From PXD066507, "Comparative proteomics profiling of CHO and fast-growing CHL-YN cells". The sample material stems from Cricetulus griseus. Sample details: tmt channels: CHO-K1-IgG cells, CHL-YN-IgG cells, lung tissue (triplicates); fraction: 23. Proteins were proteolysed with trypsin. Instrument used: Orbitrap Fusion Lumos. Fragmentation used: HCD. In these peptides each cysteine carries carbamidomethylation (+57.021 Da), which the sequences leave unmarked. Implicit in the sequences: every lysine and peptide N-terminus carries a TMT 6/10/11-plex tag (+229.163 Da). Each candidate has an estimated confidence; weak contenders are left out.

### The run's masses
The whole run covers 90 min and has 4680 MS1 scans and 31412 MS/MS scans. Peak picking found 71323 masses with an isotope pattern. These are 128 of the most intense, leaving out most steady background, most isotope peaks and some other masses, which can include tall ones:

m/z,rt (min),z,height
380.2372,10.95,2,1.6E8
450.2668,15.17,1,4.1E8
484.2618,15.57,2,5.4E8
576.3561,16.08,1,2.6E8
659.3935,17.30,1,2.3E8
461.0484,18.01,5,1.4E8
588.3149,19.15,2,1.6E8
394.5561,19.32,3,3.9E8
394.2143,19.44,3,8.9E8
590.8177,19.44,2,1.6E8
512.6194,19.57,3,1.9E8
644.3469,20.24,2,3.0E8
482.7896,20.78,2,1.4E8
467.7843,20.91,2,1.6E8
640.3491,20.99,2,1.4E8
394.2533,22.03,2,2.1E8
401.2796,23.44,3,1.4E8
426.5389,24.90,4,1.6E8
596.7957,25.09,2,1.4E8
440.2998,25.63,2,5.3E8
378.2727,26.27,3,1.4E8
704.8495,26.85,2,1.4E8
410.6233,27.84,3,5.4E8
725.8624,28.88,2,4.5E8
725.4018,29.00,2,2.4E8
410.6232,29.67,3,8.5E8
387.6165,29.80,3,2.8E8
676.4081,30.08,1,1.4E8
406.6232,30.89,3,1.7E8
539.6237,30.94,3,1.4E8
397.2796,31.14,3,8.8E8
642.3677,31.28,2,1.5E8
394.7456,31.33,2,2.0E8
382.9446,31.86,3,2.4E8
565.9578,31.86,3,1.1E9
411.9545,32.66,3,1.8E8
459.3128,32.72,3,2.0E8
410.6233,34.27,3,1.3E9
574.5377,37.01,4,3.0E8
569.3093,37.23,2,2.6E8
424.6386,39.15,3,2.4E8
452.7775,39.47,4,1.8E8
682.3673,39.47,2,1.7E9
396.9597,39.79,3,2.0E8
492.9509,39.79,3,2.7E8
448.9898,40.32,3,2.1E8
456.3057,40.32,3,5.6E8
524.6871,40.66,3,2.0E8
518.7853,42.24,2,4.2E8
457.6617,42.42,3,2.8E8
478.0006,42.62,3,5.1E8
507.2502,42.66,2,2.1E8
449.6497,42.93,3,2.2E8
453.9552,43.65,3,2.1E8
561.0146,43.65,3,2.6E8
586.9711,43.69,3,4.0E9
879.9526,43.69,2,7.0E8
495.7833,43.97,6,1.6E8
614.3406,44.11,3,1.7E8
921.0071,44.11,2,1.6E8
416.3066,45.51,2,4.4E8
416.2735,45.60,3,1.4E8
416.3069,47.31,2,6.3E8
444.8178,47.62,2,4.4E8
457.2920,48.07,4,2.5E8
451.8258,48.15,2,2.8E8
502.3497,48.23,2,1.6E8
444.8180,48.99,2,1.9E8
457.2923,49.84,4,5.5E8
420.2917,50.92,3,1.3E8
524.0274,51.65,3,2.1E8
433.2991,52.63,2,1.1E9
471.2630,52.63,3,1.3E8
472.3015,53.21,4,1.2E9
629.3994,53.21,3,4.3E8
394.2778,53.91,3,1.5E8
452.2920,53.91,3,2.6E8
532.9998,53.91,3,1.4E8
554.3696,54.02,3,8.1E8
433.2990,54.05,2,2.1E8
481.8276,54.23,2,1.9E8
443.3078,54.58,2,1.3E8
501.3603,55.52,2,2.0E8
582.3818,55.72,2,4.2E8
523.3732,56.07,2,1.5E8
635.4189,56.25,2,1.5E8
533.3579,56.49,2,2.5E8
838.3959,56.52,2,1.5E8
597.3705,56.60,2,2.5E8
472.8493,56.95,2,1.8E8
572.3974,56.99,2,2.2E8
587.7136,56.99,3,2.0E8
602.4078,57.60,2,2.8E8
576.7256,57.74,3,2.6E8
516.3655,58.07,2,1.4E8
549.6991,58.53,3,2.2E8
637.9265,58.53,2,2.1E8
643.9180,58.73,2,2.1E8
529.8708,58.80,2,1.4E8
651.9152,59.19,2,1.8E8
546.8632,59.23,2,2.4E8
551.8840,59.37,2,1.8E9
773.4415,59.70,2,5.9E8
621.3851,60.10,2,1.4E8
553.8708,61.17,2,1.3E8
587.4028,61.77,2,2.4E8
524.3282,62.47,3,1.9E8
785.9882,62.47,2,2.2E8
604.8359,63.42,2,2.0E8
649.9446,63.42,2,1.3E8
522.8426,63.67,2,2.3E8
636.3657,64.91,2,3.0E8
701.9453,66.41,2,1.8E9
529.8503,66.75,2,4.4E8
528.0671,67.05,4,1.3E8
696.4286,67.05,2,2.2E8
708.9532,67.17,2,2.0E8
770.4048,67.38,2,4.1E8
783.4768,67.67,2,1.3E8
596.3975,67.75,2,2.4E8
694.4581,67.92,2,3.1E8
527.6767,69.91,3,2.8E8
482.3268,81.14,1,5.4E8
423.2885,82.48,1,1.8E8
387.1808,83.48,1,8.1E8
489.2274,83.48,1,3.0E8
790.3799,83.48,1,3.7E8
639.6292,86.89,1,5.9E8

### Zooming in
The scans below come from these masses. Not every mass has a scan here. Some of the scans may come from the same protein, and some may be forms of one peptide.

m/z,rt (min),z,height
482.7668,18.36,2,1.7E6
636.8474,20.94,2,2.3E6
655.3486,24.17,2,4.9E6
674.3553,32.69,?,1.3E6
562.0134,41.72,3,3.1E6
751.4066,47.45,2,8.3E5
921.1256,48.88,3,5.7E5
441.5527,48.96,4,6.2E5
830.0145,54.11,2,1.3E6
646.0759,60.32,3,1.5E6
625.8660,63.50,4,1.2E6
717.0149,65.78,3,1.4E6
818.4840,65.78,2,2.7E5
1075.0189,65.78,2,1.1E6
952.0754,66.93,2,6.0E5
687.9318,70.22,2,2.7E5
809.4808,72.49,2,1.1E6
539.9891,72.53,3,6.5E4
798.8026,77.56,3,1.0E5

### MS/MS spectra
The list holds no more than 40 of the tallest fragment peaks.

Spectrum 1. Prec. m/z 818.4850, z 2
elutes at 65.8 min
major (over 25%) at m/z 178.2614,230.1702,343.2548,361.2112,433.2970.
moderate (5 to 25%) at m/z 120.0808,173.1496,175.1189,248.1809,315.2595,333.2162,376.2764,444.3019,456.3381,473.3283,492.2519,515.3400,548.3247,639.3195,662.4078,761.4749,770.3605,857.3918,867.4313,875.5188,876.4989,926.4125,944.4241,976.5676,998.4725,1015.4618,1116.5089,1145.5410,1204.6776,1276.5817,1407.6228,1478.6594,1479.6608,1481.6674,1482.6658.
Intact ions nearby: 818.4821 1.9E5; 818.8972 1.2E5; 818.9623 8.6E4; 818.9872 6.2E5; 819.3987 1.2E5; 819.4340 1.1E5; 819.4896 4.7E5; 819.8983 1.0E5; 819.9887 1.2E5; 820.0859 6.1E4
Matched peaks: 376.2764 -> y(1) +K | 473.3283 -> y(2) +P | 361.2112 -> b(1) +M | 333.2162 -> a(1) | 230.1702 -> whole tag
Peptide matches:
1. MVALSTSMLPK (prob. 35%)
Looks chimeric with: MMFMSSATAFQR, 2+, precursor 818.90. Ions: 175.1189 -> y(1) | 492.2519 -> b(2) | 639.3195 -> b(3) | 770.3605 -> b(4) | 857.3918 -> b(5) | 867.4313 -> y(8) | 944.4241 -> b(6) | 998.4725 -> y(9) | 1015.4618 -> b(7) | 1116.5089 -> b(8) | 1145.5410 -> y(10) | 1276.5817 -> y(11)

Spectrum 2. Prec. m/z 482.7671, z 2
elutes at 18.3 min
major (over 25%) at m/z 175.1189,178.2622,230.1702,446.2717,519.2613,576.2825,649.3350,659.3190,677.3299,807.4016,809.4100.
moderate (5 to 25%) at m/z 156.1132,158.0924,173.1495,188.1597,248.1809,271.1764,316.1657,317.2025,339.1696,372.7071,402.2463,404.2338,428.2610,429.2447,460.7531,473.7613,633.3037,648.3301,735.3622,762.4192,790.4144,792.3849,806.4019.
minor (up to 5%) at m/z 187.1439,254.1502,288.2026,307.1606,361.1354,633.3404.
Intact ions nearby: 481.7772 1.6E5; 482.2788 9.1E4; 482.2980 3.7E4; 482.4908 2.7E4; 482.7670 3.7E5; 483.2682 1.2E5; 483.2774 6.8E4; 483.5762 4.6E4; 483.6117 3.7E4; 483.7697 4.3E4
Matched peaks: 175.1189 -> y(1) +R | 288.2026 -> y(2) +I | 446.2717 -> y(4) +GT | 648.3301 -> y(6) +SD | 317.2025 -> b(1) +S | 404.2338 -> b(2) +S | 519.2613 -> b(3) +D | 576.2825 -> b(4) +G | 677.3299 -> b(5) +T | 790.4144 -> b(6) +I | 158.0924 -> y(1)-NH3 | 271.1764 -> y(2)-NH3 | 428.2610 -> y(4)-H2O | 429.2447 -> y(4)-NH3 | 659.3190 -> b(5)-H2O | 649.3350 -> a(5) | 762.4192 -> a(6) | 473.7613 -> prec-H2O^2 | 361.1354 -> internal SDGT | 230.1702 -> whole tag
Peptide matches:
1. SSDGTIR (prob. 90%)
2. SSDGTLR (prob. 5%)
These differ only by I and L, which have the same mass.

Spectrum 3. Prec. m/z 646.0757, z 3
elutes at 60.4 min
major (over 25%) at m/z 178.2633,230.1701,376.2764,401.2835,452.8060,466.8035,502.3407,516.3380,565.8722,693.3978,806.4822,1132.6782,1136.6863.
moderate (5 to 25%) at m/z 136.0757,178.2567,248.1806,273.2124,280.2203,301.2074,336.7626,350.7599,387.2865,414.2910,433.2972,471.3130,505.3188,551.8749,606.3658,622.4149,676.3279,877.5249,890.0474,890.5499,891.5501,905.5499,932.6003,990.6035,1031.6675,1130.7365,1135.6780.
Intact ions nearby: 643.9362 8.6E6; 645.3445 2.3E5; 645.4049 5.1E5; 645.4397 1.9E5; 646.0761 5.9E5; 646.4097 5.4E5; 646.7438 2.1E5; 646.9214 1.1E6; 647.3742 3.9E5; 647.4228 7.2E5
Matched peaks: 376.2764 -> y(1) +K | 505.3188 -> y(2) +E | 606.3658 -> y(3) +T | 693.3978 -> y(4) +S | 806.4822 -> y(5) +L | 905.5499 -> y(6) +V | 350.7599 -> b(2)^2 +KL | 401.2835 -> b(3)^2 +T | 932.6003 -> b(4) +M | 466.8035 -> b(4)^2 | 1031.6675 -> b(5) +V | 516.3380 -> b(5)^2 | 1130.7365 -> b(6) +V | 565.8722 -> b(6)^2 | 622.4149 -> b(7)^2 +L | 230.1701 -> whole tag
Peptide matches:
1. KLTMVVLSTEK (prob. 99%)

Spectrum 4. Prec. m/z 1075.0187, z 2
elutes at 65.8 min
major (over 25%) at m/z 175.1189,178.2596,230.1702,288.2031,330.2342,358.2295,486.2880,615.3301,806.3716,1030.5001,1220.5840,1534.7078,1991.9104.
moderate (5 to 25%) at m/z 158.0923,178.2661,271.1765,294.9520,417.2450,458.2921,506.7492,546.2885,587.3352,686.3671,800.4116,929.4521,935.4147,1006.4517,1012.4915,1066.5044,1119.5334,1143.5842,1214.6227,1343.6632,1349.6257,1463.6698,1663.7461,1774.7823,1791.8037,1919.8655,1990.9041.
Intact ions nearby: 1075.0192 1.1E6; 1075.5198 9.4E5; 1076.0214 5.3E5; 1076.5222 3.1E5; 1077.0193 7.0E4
Matched peaks: 175.1189 -> y(1) +R | 288.2031 -> y(2) +L | 417.2450 -> y(3) +E | 546.2885 -> y(4) +E | 806.3716 -> y(6) +ME | 935.4147 -> y(7) +E | 1006.4517 -> y(8) +A | 1119.5334 -> y(9) +L | 1220.5840 -> y(10) +T | 1349.6257 -> y(11) +E | 1463.6698 -> y(12) +N | 1534.7078 -> y(13) +A | 1663.7461 -> y(14) +E | 1791.8037 -> y(15) +Q | 358.2295 -> b(1) +Q | 486.2880 -> b(2) +Q | 615.3301 -> b(3) +E | 686.3671 -> b(4) +A | 800.4116 -> b(5) +N | 929.4521 -> b(6) +E | 1030.5001 -> b(7) +T | 1143.5842 -> b(8) +L | 1214.6227 -> b(9) +A | 1343.6632 -> b(10) +E | 158.0923 -> y(1)-NH3 | 271.1765 -> y(2)-NH3 | 1774.7823 -> y(15)-NH3 | 1012.4915 -> b(7)-H2O | 330.2342 -> a(1) | 458.2921 -> a(2) | 587.3352 -> a(3) | 1066.5044 -> prec-NH3^2 | 230.1702 -> whole tag
Peptide matches:
1. QQEANETLAEMEEELR (prob. 99%)

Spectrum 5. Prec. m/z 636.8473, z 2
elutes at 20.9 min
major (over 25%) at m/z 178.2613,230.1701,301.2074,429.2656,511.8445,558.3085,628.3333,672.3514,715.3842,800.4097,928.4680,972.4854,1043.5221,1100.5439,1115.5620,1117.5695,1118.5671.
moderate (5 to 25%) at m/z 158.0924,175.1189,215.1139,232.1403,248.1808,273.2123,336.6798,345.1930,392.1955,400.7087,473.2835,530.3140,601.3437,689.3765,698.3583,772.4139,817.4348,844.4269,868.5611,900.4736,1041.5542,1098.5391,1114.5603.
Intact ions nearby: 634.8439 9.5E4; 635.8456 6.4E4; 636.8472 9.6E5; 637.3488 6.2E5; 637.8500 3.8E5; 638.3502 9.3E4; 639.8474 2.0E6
Matched peaks: 175.1189 -> y(1) +R | 232.1403 -> y(2) +G | 473.2835 -> y(4) +QI | 601.3437 -> y(5) +Q | 715.3842 -> y(6) +N | 844.4269 -> y(7) +E | 972.4854 -> y(8) +Q | 301.2074 -> b(1) +A | 429.2656 -> b(2) +Q | 558.3085 -> b(3) +E | 672.3514 -> b(4) +N | 800.4097 -> b(5) +Q | 928.4680 -> b(6) +Q | 1041.5542 -> b(7) +I | 158.0924 -> y(1)-NH3 | 215.1139 -> y(2)-NH3 | 698.3583 -> y(6)-NH3 | 273.2123 -> a(1) | 530.3140 -> a(3) | 772.4139 -> a(5) | 900.4736 -> a(6) | 628.3333 -> prec-NH3^2 | 230.1701 -> whole tag
Peptide matches:
1. AQENQQIGR (prob. 99%)

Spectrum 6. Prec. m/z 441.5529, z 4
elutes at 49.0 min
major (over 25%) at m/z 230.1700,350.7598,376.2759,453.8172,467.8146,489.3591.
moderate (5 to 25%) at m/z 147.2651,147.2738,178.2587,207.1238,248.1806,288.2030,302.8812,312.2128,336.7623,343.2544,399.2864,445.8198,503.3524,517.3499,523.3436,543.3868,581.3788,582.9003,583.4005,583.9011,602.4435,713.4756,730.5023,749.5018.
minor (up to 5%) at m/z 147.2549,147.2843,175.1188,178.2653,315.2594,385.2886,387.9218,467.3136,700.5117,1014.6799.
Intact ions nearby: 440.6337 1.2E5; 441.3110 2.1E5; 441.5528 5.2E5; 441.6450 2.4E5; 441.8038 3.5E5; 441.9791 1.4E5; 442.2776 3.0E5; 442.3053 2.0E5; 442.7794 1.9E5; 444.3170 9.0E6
Matched peaks: 376.2759 -> y(1) +K | 489.3591 -> y(2) +I | 602.4435 -> y(3) +L | 730.5023 -> y(4) +Q | 343.2544 -> b(1) +L | 700.5117 -> b(2) +K | 350.7598 -> b(2)^2 | 399.2864 -> b(3)^2 +P | 467.8146 -> b(4)^2 +H | 312.2128 -> b(4)^3 | 517.3499 -> b(5)^2 +V | 581.3788 -> b(6)^2 +Q | 387.9218 -> b(6)^3 | 713.4756 -> y(4)-NH3 | 315.2594 -> a(1) | 230.1700 -> whole tag
Peptide matches:
1. LKPHVQLIK (prob. 99%)

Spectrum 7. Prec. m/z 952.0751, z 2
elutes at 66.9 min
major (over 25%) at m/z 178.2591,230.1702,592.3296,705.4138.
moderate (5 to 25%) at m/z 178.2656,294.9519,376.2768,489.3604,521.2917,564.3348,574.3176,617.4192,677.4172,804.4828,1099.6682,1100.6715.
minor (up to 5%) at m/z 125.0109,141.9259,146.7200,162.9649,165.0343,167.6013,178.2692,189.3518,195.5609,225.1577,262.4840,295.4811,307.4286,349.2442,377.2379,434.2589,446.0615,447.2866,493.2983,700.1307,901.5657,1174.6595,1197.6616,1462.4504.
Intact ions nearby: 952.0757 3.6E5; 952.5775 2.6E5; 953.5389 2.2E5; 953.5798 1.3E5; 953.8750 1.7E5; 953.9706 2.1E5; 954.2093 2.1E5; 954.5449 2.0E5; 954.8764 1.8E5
Matched peaks: 376.2768 -> y(1) +K | 489.3604 -> y(2) +L | 617.4192 -> y(3) +Q | 901.5657 -> y(6) +GNL | 1099.6682 -> y(8) +PT | 377.2379 -> b(1) +F | 434.2589 -> b(2) +G | 521.2917 -> b(3) +S | 592.3296 -> b(4) +A | 705.4138 -> b(5) +L | 804.4828 -> b(6) +V | 574.3176 -> b(4)-H2O | 349.2442 -> a(1) | 493.2983 -> a(3) | 564.3348 -> a(4) | 677.4172 -> a(5) | 230.1702 -> whole tag | 1100.6715 -> y(8)+i
Peptide matches:
1. FGSALVPTGNLQLK (prob. 99%)

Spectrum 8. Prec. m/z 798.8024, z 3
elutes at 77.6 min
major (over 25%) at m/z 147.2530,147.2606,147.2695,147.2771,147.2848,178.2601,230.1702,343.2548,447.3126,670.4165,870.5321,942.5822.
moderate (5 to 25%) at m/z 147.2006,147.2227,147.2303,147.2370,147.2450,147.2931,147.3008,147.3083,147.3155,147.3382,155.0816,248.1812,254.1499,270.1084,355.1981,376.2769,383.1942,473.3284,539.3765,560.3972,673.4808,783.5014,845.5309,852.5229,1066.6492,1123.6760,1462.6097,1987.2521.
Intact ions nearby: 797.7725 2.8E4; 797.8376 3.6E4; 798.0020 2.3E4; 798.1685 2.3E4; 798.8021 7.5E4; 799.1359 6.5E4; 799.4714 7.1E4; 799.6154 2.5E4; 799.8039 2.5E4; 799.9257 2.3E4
Matched peaks: 376.2769 -> y(1) +K | 447.3126 -> y(2) +A | 560.3972 -> y(3) +I | 673.4808 -> y(4) +L | 845.5309 -> y(6) +GD | 942.5822 -> y(7) +P | 343.2548 -> b(1) +L | 539.3765 -> b(3) +PV | 670.4165 -> b(4) +M | 783.5014 -> b(5) +L | 870.5321 -> b(6) +S | 1066.6492 -> b(8) +PV | 1123.6760 -> b(9) +G | 852.5229 -> b(6)-H2O | 254.1499 -> internal PVG | 270.1084 -> internal PGD | 383.1942 -> internal PGDL | 230.1702 -> whole tag
Peptide matches:
1. LPVMLSPVGPMTPGDLIAK (prob. 99%)

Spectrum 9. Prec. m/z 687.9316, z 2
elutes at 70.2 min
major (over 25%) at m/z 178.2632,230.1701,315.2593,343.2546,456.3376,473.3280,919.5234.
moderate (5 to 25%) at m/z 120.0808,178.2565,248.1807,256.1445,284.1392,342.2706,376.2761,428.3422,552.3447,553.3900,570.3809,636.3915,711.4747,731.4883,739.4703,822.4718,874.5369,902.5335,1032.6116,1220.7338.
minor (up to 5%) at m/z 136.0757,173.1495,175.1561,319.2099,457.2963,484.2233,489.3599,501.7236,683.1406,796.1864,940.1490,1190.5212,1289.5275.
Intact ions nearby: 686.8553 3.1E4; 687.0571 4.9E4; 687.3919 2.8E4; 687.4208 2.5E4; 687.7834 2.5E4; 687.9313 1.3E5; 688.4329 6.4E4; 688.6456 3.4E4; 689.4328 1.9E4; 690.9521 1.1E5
Matched peaks: 376.2761 -> y(1) +K | 473.3280 -> y(2) +P | 636.3915 -> y(3) +Y | 822.4718 -> y(4) +W | 919.5234 -> y(5) +P | 1032.6116 -> y(6) +L | 343.2546 -> b(1) +I | 456.3376 -> b(2) +L | 553.3900 -> b(3) +P | 739.4703 -> b(4) +W | 902.5335 -> b(5) +Y | 315.2593 -> a(1) | 428.3422 -> a(2) | 711.4747 -> a(4) | 874.5369 -> a(5) | 256.1445 -> internal PW-CO | 284.1392 -> internal PW | 136.0757 -> Y immonium | 230.1701 -> whole tag
Peptide matches:
1. ILPWYPK (prob. 99%)

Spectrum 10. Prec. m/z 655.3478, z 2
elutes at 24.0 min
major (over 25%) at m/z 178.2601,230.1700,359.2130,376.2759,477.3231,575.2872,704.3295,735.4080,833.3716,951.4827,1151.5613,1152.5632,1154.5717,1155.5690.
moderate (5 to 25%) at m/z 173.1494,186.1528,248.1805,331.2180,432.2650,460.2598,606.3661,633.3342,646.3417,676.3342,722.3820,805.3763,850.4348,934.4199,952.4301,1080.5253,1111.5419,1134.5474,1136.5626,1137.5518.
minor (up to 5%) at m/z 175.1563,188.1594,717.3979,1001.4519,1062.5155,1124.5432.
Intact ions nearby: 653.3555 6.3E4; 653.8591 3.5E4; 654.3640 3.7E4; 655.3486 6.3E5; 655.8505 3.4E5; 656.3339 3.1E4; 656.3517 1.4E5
Matched peaks: 376.2759 -> y(1) +K | 477.3231 -> y(2) +T | 606.3661 -> y(3) +E | 735.4080 -> y(4) +E | 850.4348 -> y(5) +D | 951.4827 -> y(6) +T | 359.2130 -> b(1) +E | 460.2598 -> b(2) +T | 575.2872 -> b(3) +D | 704.3295 -> b(4) +E | 833.3716 -> b(5) +E | 934.4199 -> b(6) +T | 717.3979 -> y(4)-H2O | 331.2180 -> a(1) | 432.2650 -> a(2) | 676.3342 -> a(4) | 805.3763 -> a(5) | 646.3417 -> prec-H2O^2 | 230.1700 -> whole tag
Peptide matches:
1. ETDEETK (prob. 99%)

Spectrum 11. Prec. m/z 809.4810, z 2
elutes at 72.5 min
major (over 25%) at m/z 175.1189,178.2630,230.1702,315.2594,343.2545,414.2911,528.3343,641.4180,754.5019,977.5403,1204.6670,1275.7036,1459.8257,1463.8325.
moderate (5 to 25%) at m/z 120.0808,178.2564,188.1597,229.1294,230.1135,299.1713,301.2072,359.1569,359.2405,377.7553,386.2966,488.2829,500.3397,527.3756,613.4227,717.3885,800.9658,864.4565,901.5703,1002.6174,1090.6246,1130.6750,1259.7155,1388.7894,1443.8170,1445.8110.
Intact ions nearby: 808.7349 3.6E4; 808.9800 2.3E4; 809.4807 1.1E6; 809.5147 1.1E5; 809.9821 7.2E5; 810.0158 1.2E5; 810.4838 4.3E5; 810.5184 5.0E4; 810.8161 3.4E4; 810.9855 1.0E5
Matched peaks: 175.1189 -> y(1) +R | 359.2405 -> y(3) +LA | 488.2829 -> y(4) +E | 717.3885 -> y(6) +TQ | 864.4565 -> y(7) +F | 977.5403 -> y(8) +L | 1090.6246 -> y(9) +I | 1204.6670 -> y(10) +N | 1275.7036 -> y(11) +A | 343.2545 -> b(1) +L | 414.2911 -> b(2) +A | 528.3343 -> b(3) +N | 641.4180 -> b(4) +I | 754.5019 -> b(5) +L | 901.5703 -> b(6) +F | 1002.6174 -> b(7) +T | 1130.6750 -> b(8) +Q | 1259.7155 -> b(9) +E | 229.1294 -> y(2)-NH3 | 315.2594 -> a(1) | 386.2966 -> a(2) | 500.3397 -> a(3) | 613.4227 -> a(4) | 800.9658 -> prec-NH3^2 | 230.1135 -> internal TQ | 299.1713 -> internal ANI | 359.1569 -> internal TQE | 120.0808 -> F immonium | 230.1702 -> whole tag
Peptide matches:
1. LANILFTQELAR (prob. 99%)

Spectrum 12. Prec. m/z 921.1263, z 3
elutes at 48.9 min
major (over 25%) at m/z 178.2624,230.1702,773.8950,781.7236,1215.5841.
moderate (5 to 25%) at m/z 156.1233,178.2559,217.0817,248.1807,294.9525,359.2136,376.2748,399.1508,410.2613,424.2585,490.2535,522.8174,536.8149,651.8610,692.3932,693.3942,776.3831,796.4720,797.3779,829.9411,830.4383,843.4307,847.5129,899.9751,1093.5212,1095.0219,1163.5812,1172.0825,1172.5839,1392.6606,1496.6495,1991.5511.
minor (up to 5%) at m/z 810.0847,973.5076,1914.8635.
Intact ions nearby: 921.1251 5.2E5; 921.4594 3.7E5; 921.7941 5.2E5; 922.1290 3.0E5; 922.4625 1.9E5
Matched peaks: 1215.5841 -> y(11) | 1914.8635 -> y(17) | 359.2136 -> b(1) +E | 490.2535 -> b(2) +M | 847.5129 -> b(3) +K | 424.2585 -> b(3)^2 | 536.8149 -> b(5)^2 +PQ | 651.8610 -> b(7)^2 +TE | 773.8950 -> b(9)^2 +ED | 830.4383 -> b(10)^2 +L | 1172.0825 -> b(16)^2 | 217.0817 -> y(2)-H2O | 899.9751 -> b(11)-NH3^2 | 399.1508 -> internal PEGD | 230.1702 -> whole tag | 1172.5839 -> b(16)^2+i
Peptide matches:
1. EMKPQTEEDLREPEGDLAES (prob. 90%)

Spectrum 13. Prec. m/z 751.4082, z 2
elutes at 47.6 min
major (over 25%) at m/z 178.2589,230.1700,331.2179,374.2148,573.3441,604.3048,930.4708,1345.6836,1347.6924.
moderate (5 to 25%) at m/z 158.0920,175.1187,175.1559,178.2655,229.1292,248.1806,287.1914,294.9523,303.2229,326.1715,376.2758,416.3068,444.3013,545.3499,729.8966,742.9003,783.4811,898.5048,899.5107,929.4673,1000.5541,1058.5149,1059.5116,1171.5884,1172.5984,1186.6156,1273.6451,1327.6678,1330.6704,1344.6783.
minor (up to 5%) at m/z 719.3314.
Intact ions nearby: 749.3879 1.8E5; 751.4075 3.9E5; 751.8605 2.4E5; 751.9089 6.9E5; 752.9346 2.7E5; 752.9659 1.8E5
Matched peaks: 175.1187 -> y(1) +R | 374.2148 -> y(4) +GAA | 604.3048 -> y(6) +TE | 719.3314 -> y(7) +D | 929.4673 -> y(9) +PL | 1058.5149 -> y(10) +E | 1171.5884 -> y(11) +L | 331.2179 -> b(1) +T | 444.3013 -> b(2) +L | 573.3441 -> b(3) +E | 783.4811 -> b(5) +PL | 898.5048 -> b(6) +D | 158.0920 -> y(1)-NH3 | 229.1292 -> y(2)-NH3 | 303.2229 -> a(1) | 416.3068 -> a(2) | 545.3499 -> a(3) | 326.1715 -> internal PLD | 230.1700 -> whole tag
Peptide matches:
1. TLEPLDTEGAAR (prob. 99%)

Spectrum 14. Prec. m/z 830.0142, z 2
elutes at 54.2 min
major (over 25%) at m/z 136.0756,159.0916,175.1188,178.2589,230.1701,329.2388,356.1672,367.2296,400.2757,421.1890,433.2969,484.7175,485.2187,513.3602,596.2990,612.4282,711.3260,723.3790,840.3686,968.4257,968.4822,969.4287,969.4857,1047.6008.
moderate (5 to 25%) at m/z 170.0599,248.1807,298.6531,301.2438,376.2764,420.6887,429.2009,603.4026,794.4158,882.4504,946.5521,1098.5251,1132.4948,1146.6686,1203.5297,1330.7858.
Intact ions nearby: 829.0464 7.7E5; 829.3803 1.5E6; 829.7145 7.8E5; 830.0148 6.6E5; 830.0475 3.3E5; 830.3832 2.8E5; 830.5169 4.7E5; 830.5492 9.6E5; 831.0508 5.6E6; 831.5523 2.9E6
Matched peaks: 376.2764 -> y(1) +K | 433.2969 -> y(2) +G | 603.4026 -> y(4) +GI | 946.5521 -> y(8) | 1047.6008 -> y(9) +T | 1146.6686 -> y(10) +V | 1330.7858 -> y(12) +AI | 329.2388 -> b(1) +V | 400.2757 -> b(2) +A | 513.3602 -> b(3) +I | 612.4282 -> b(4) +V | 301.2438 -> a(1) | 230.1701 -> whole tag
Peptide matches:
1. VAIVTGANTGIGK (prob. 99%)

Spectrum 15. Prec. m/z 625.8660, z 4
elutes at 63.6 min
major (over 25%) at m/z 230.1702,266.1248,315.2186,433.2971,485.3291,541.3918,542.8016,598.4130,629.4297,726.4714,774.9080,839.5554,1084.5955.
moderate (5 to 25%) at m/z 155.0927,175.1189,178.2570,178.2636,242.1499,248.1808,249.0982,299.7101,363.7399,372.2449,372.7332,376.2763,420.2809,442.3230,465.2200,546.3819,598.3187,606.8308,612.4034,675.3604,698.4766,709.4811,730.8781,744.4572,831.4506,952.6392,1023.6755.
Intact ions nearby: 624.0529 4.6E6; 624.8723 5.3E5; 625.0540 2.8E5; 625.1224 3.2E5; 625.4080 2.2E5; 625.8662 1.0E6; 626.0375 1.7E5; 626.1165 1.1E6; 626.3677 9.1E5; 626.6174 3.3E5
Matched peaks: 175.1189 -> y(1) +R | 629.4297 -> y(3) +PK | 315.2186 -> y(3)^2 | 744.4572 -> y(4) +D | 372.7332 -> y(4)^2 | 1084.5955 -> y(7) +PQD | 542.8016 -> y(7)^2 | 606.8308 -> y(8)^2 +Q | 675.3604 -> y(9)^2 +H | 774.9080 -> y(11)^2 +AQ | 831.4506 -> y(12)^2 +L | 372.2449 -> b(2) +AA | 485.3291 -> b(3) +L | 598.4130 -> b(4) +L | 726.4714 -> b(5) +Q | 839.5554 -> b(6) +L | 952.6392 -> b(7) +L | 1023.6755 -> b(8) +A | 612.4034 -> y(3)-NH3 | 598.3187 -> y(8)-NH3^2 | 730.8781 -> y(10)-NH3^2 | 698.4766 -> a(5) | 242.1499 -> internal LQ | 266.1248 -> internal QH | 465.2200 -> internal AQHQ | 230.1702 -> whole tag
Peptide matches:
1. AALLQLLAQHQPQDDPKR (prob. 99%)

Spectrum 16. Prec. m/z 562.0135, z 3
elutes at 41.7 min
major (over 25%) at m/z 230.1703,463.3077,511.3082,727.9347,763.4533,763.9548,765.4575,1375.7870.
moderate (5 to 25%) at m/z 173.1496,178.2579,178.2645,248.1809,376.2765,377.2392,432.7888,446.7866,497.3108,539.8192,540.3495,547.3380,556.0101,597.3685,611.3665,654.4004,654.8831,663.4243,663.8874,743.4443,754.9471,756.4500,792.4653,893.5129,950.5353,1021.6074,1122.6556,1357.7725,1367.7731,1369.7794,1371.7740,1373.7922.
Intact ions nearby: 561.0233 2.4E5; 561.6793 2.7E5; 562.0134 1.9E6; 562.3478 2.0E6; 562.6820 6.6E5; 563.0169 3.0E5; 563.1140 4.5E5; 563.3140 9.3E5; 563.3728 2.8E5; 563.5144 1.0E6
Matched peaks: 376.2765 -> y(1) +K | 463.3077 -> y(2) +S | 663.4243 -> y(4) +TV | 792.4653 -> y(5) +E | 893.5129 -> y(6) +T | 950.5353 -> y(7) +G | 654.4004 -> y(8)^2 +K | 377.2392 -> b(1) +F | 446.7866 -> b(4)^2 +KGT | 1021.6074 -> b(5) +E | 511.3082 -> b(5)^2 | 1122.6556 -> b(6) +T | 611.3665 -> b(7)^2 +V | 654.8831 -> b(8)^2 +S | 556.0101 -> prec-H2O^3 | 230.1703 -> whole tag
Peptide matches:
1. FKGTETVSK (prob. 99%)

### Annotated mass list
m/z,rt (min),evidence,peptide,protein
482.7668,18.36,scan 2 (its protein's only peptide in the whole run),SSDGTIR,WD repeat-containing protein 48 (A0A061I8X4) (rests on one peptide)
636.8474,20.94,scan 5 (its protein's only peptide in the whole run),AQENQQIGR,Ddhd2 (rests on one peptide)
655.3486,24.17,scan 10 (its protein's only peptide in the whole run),ETDEETK,Polr3d (rests on one peptide)
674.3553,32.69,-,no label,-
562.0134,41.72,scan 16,FKGTETVSK,Fkbp3
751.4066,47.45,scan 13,TLEPLDTEGAAR,Hdac7
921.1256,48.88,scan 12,EMKPQTEEDLREPEGDLAES,Akap12
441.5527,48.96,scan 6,LKPHVQLIK,Hdac7
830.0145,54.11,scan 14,VAIVTGANTGIGK,NADP-retinol dehydrogenase (A0A061I382)
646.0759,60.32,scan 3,KLTMVVLSTEK,Thoc2
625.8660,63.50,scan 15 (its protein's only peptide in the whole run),AALLQLLAQHQPQDDPKR,Cyclin dependent kinase 13 (A0A8C2MQN1) (rests on one peptide)
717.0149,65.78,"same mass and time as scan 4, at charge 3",QQEANETLAEMEEELR,NADP-retinol dehydrogenase (A0A061I382)
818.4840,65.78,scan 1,MVALSTSMLPK (only a guess),"Qtrt1, if the peptide is right"
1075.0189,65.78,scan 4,QQEANETLAEMEEELR,NADP-retinol dehydrogenase (A0A061I382)
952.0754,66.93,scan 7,FGSALVPTGNLQLK,Qtrt1
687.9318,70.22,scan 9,ILPWYPK,Thoc2
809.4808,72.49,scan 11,LANILFTQELAR,NADP-retinol dehydrogenase (A0A061I382)
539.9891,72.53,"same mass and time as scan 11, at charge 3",LANILFTQELAR,NADP-retinol dehydrogenase (A0A061I382)
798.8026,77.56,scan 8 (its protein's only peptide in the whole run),LPVMLSPVGPMTPGDLIAK,Paladin (G3H6S1) (rests on one peptide)

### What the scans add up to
- Scans 3 and 9: 2 peptides of THO complex subunit 2 (Thoc2, A0A8C2M7L1). These scans cover residues 312-322 and 1130-1136 of its 1620 residues.
- Scans 4, 11 and 14: 3 peptides of NADP-retinol dehydrogenase (H671_5g13949, A0A061I382). These scans cover residues 40-52, 204-215 and 351-366 of its 531 residues.
- Scans 6 and 13: 2 peptides of Histone deacetylase (Hdac7, A0A9J7JC02). These scans cover residues 139-150 and 407-415 of its 978 residues.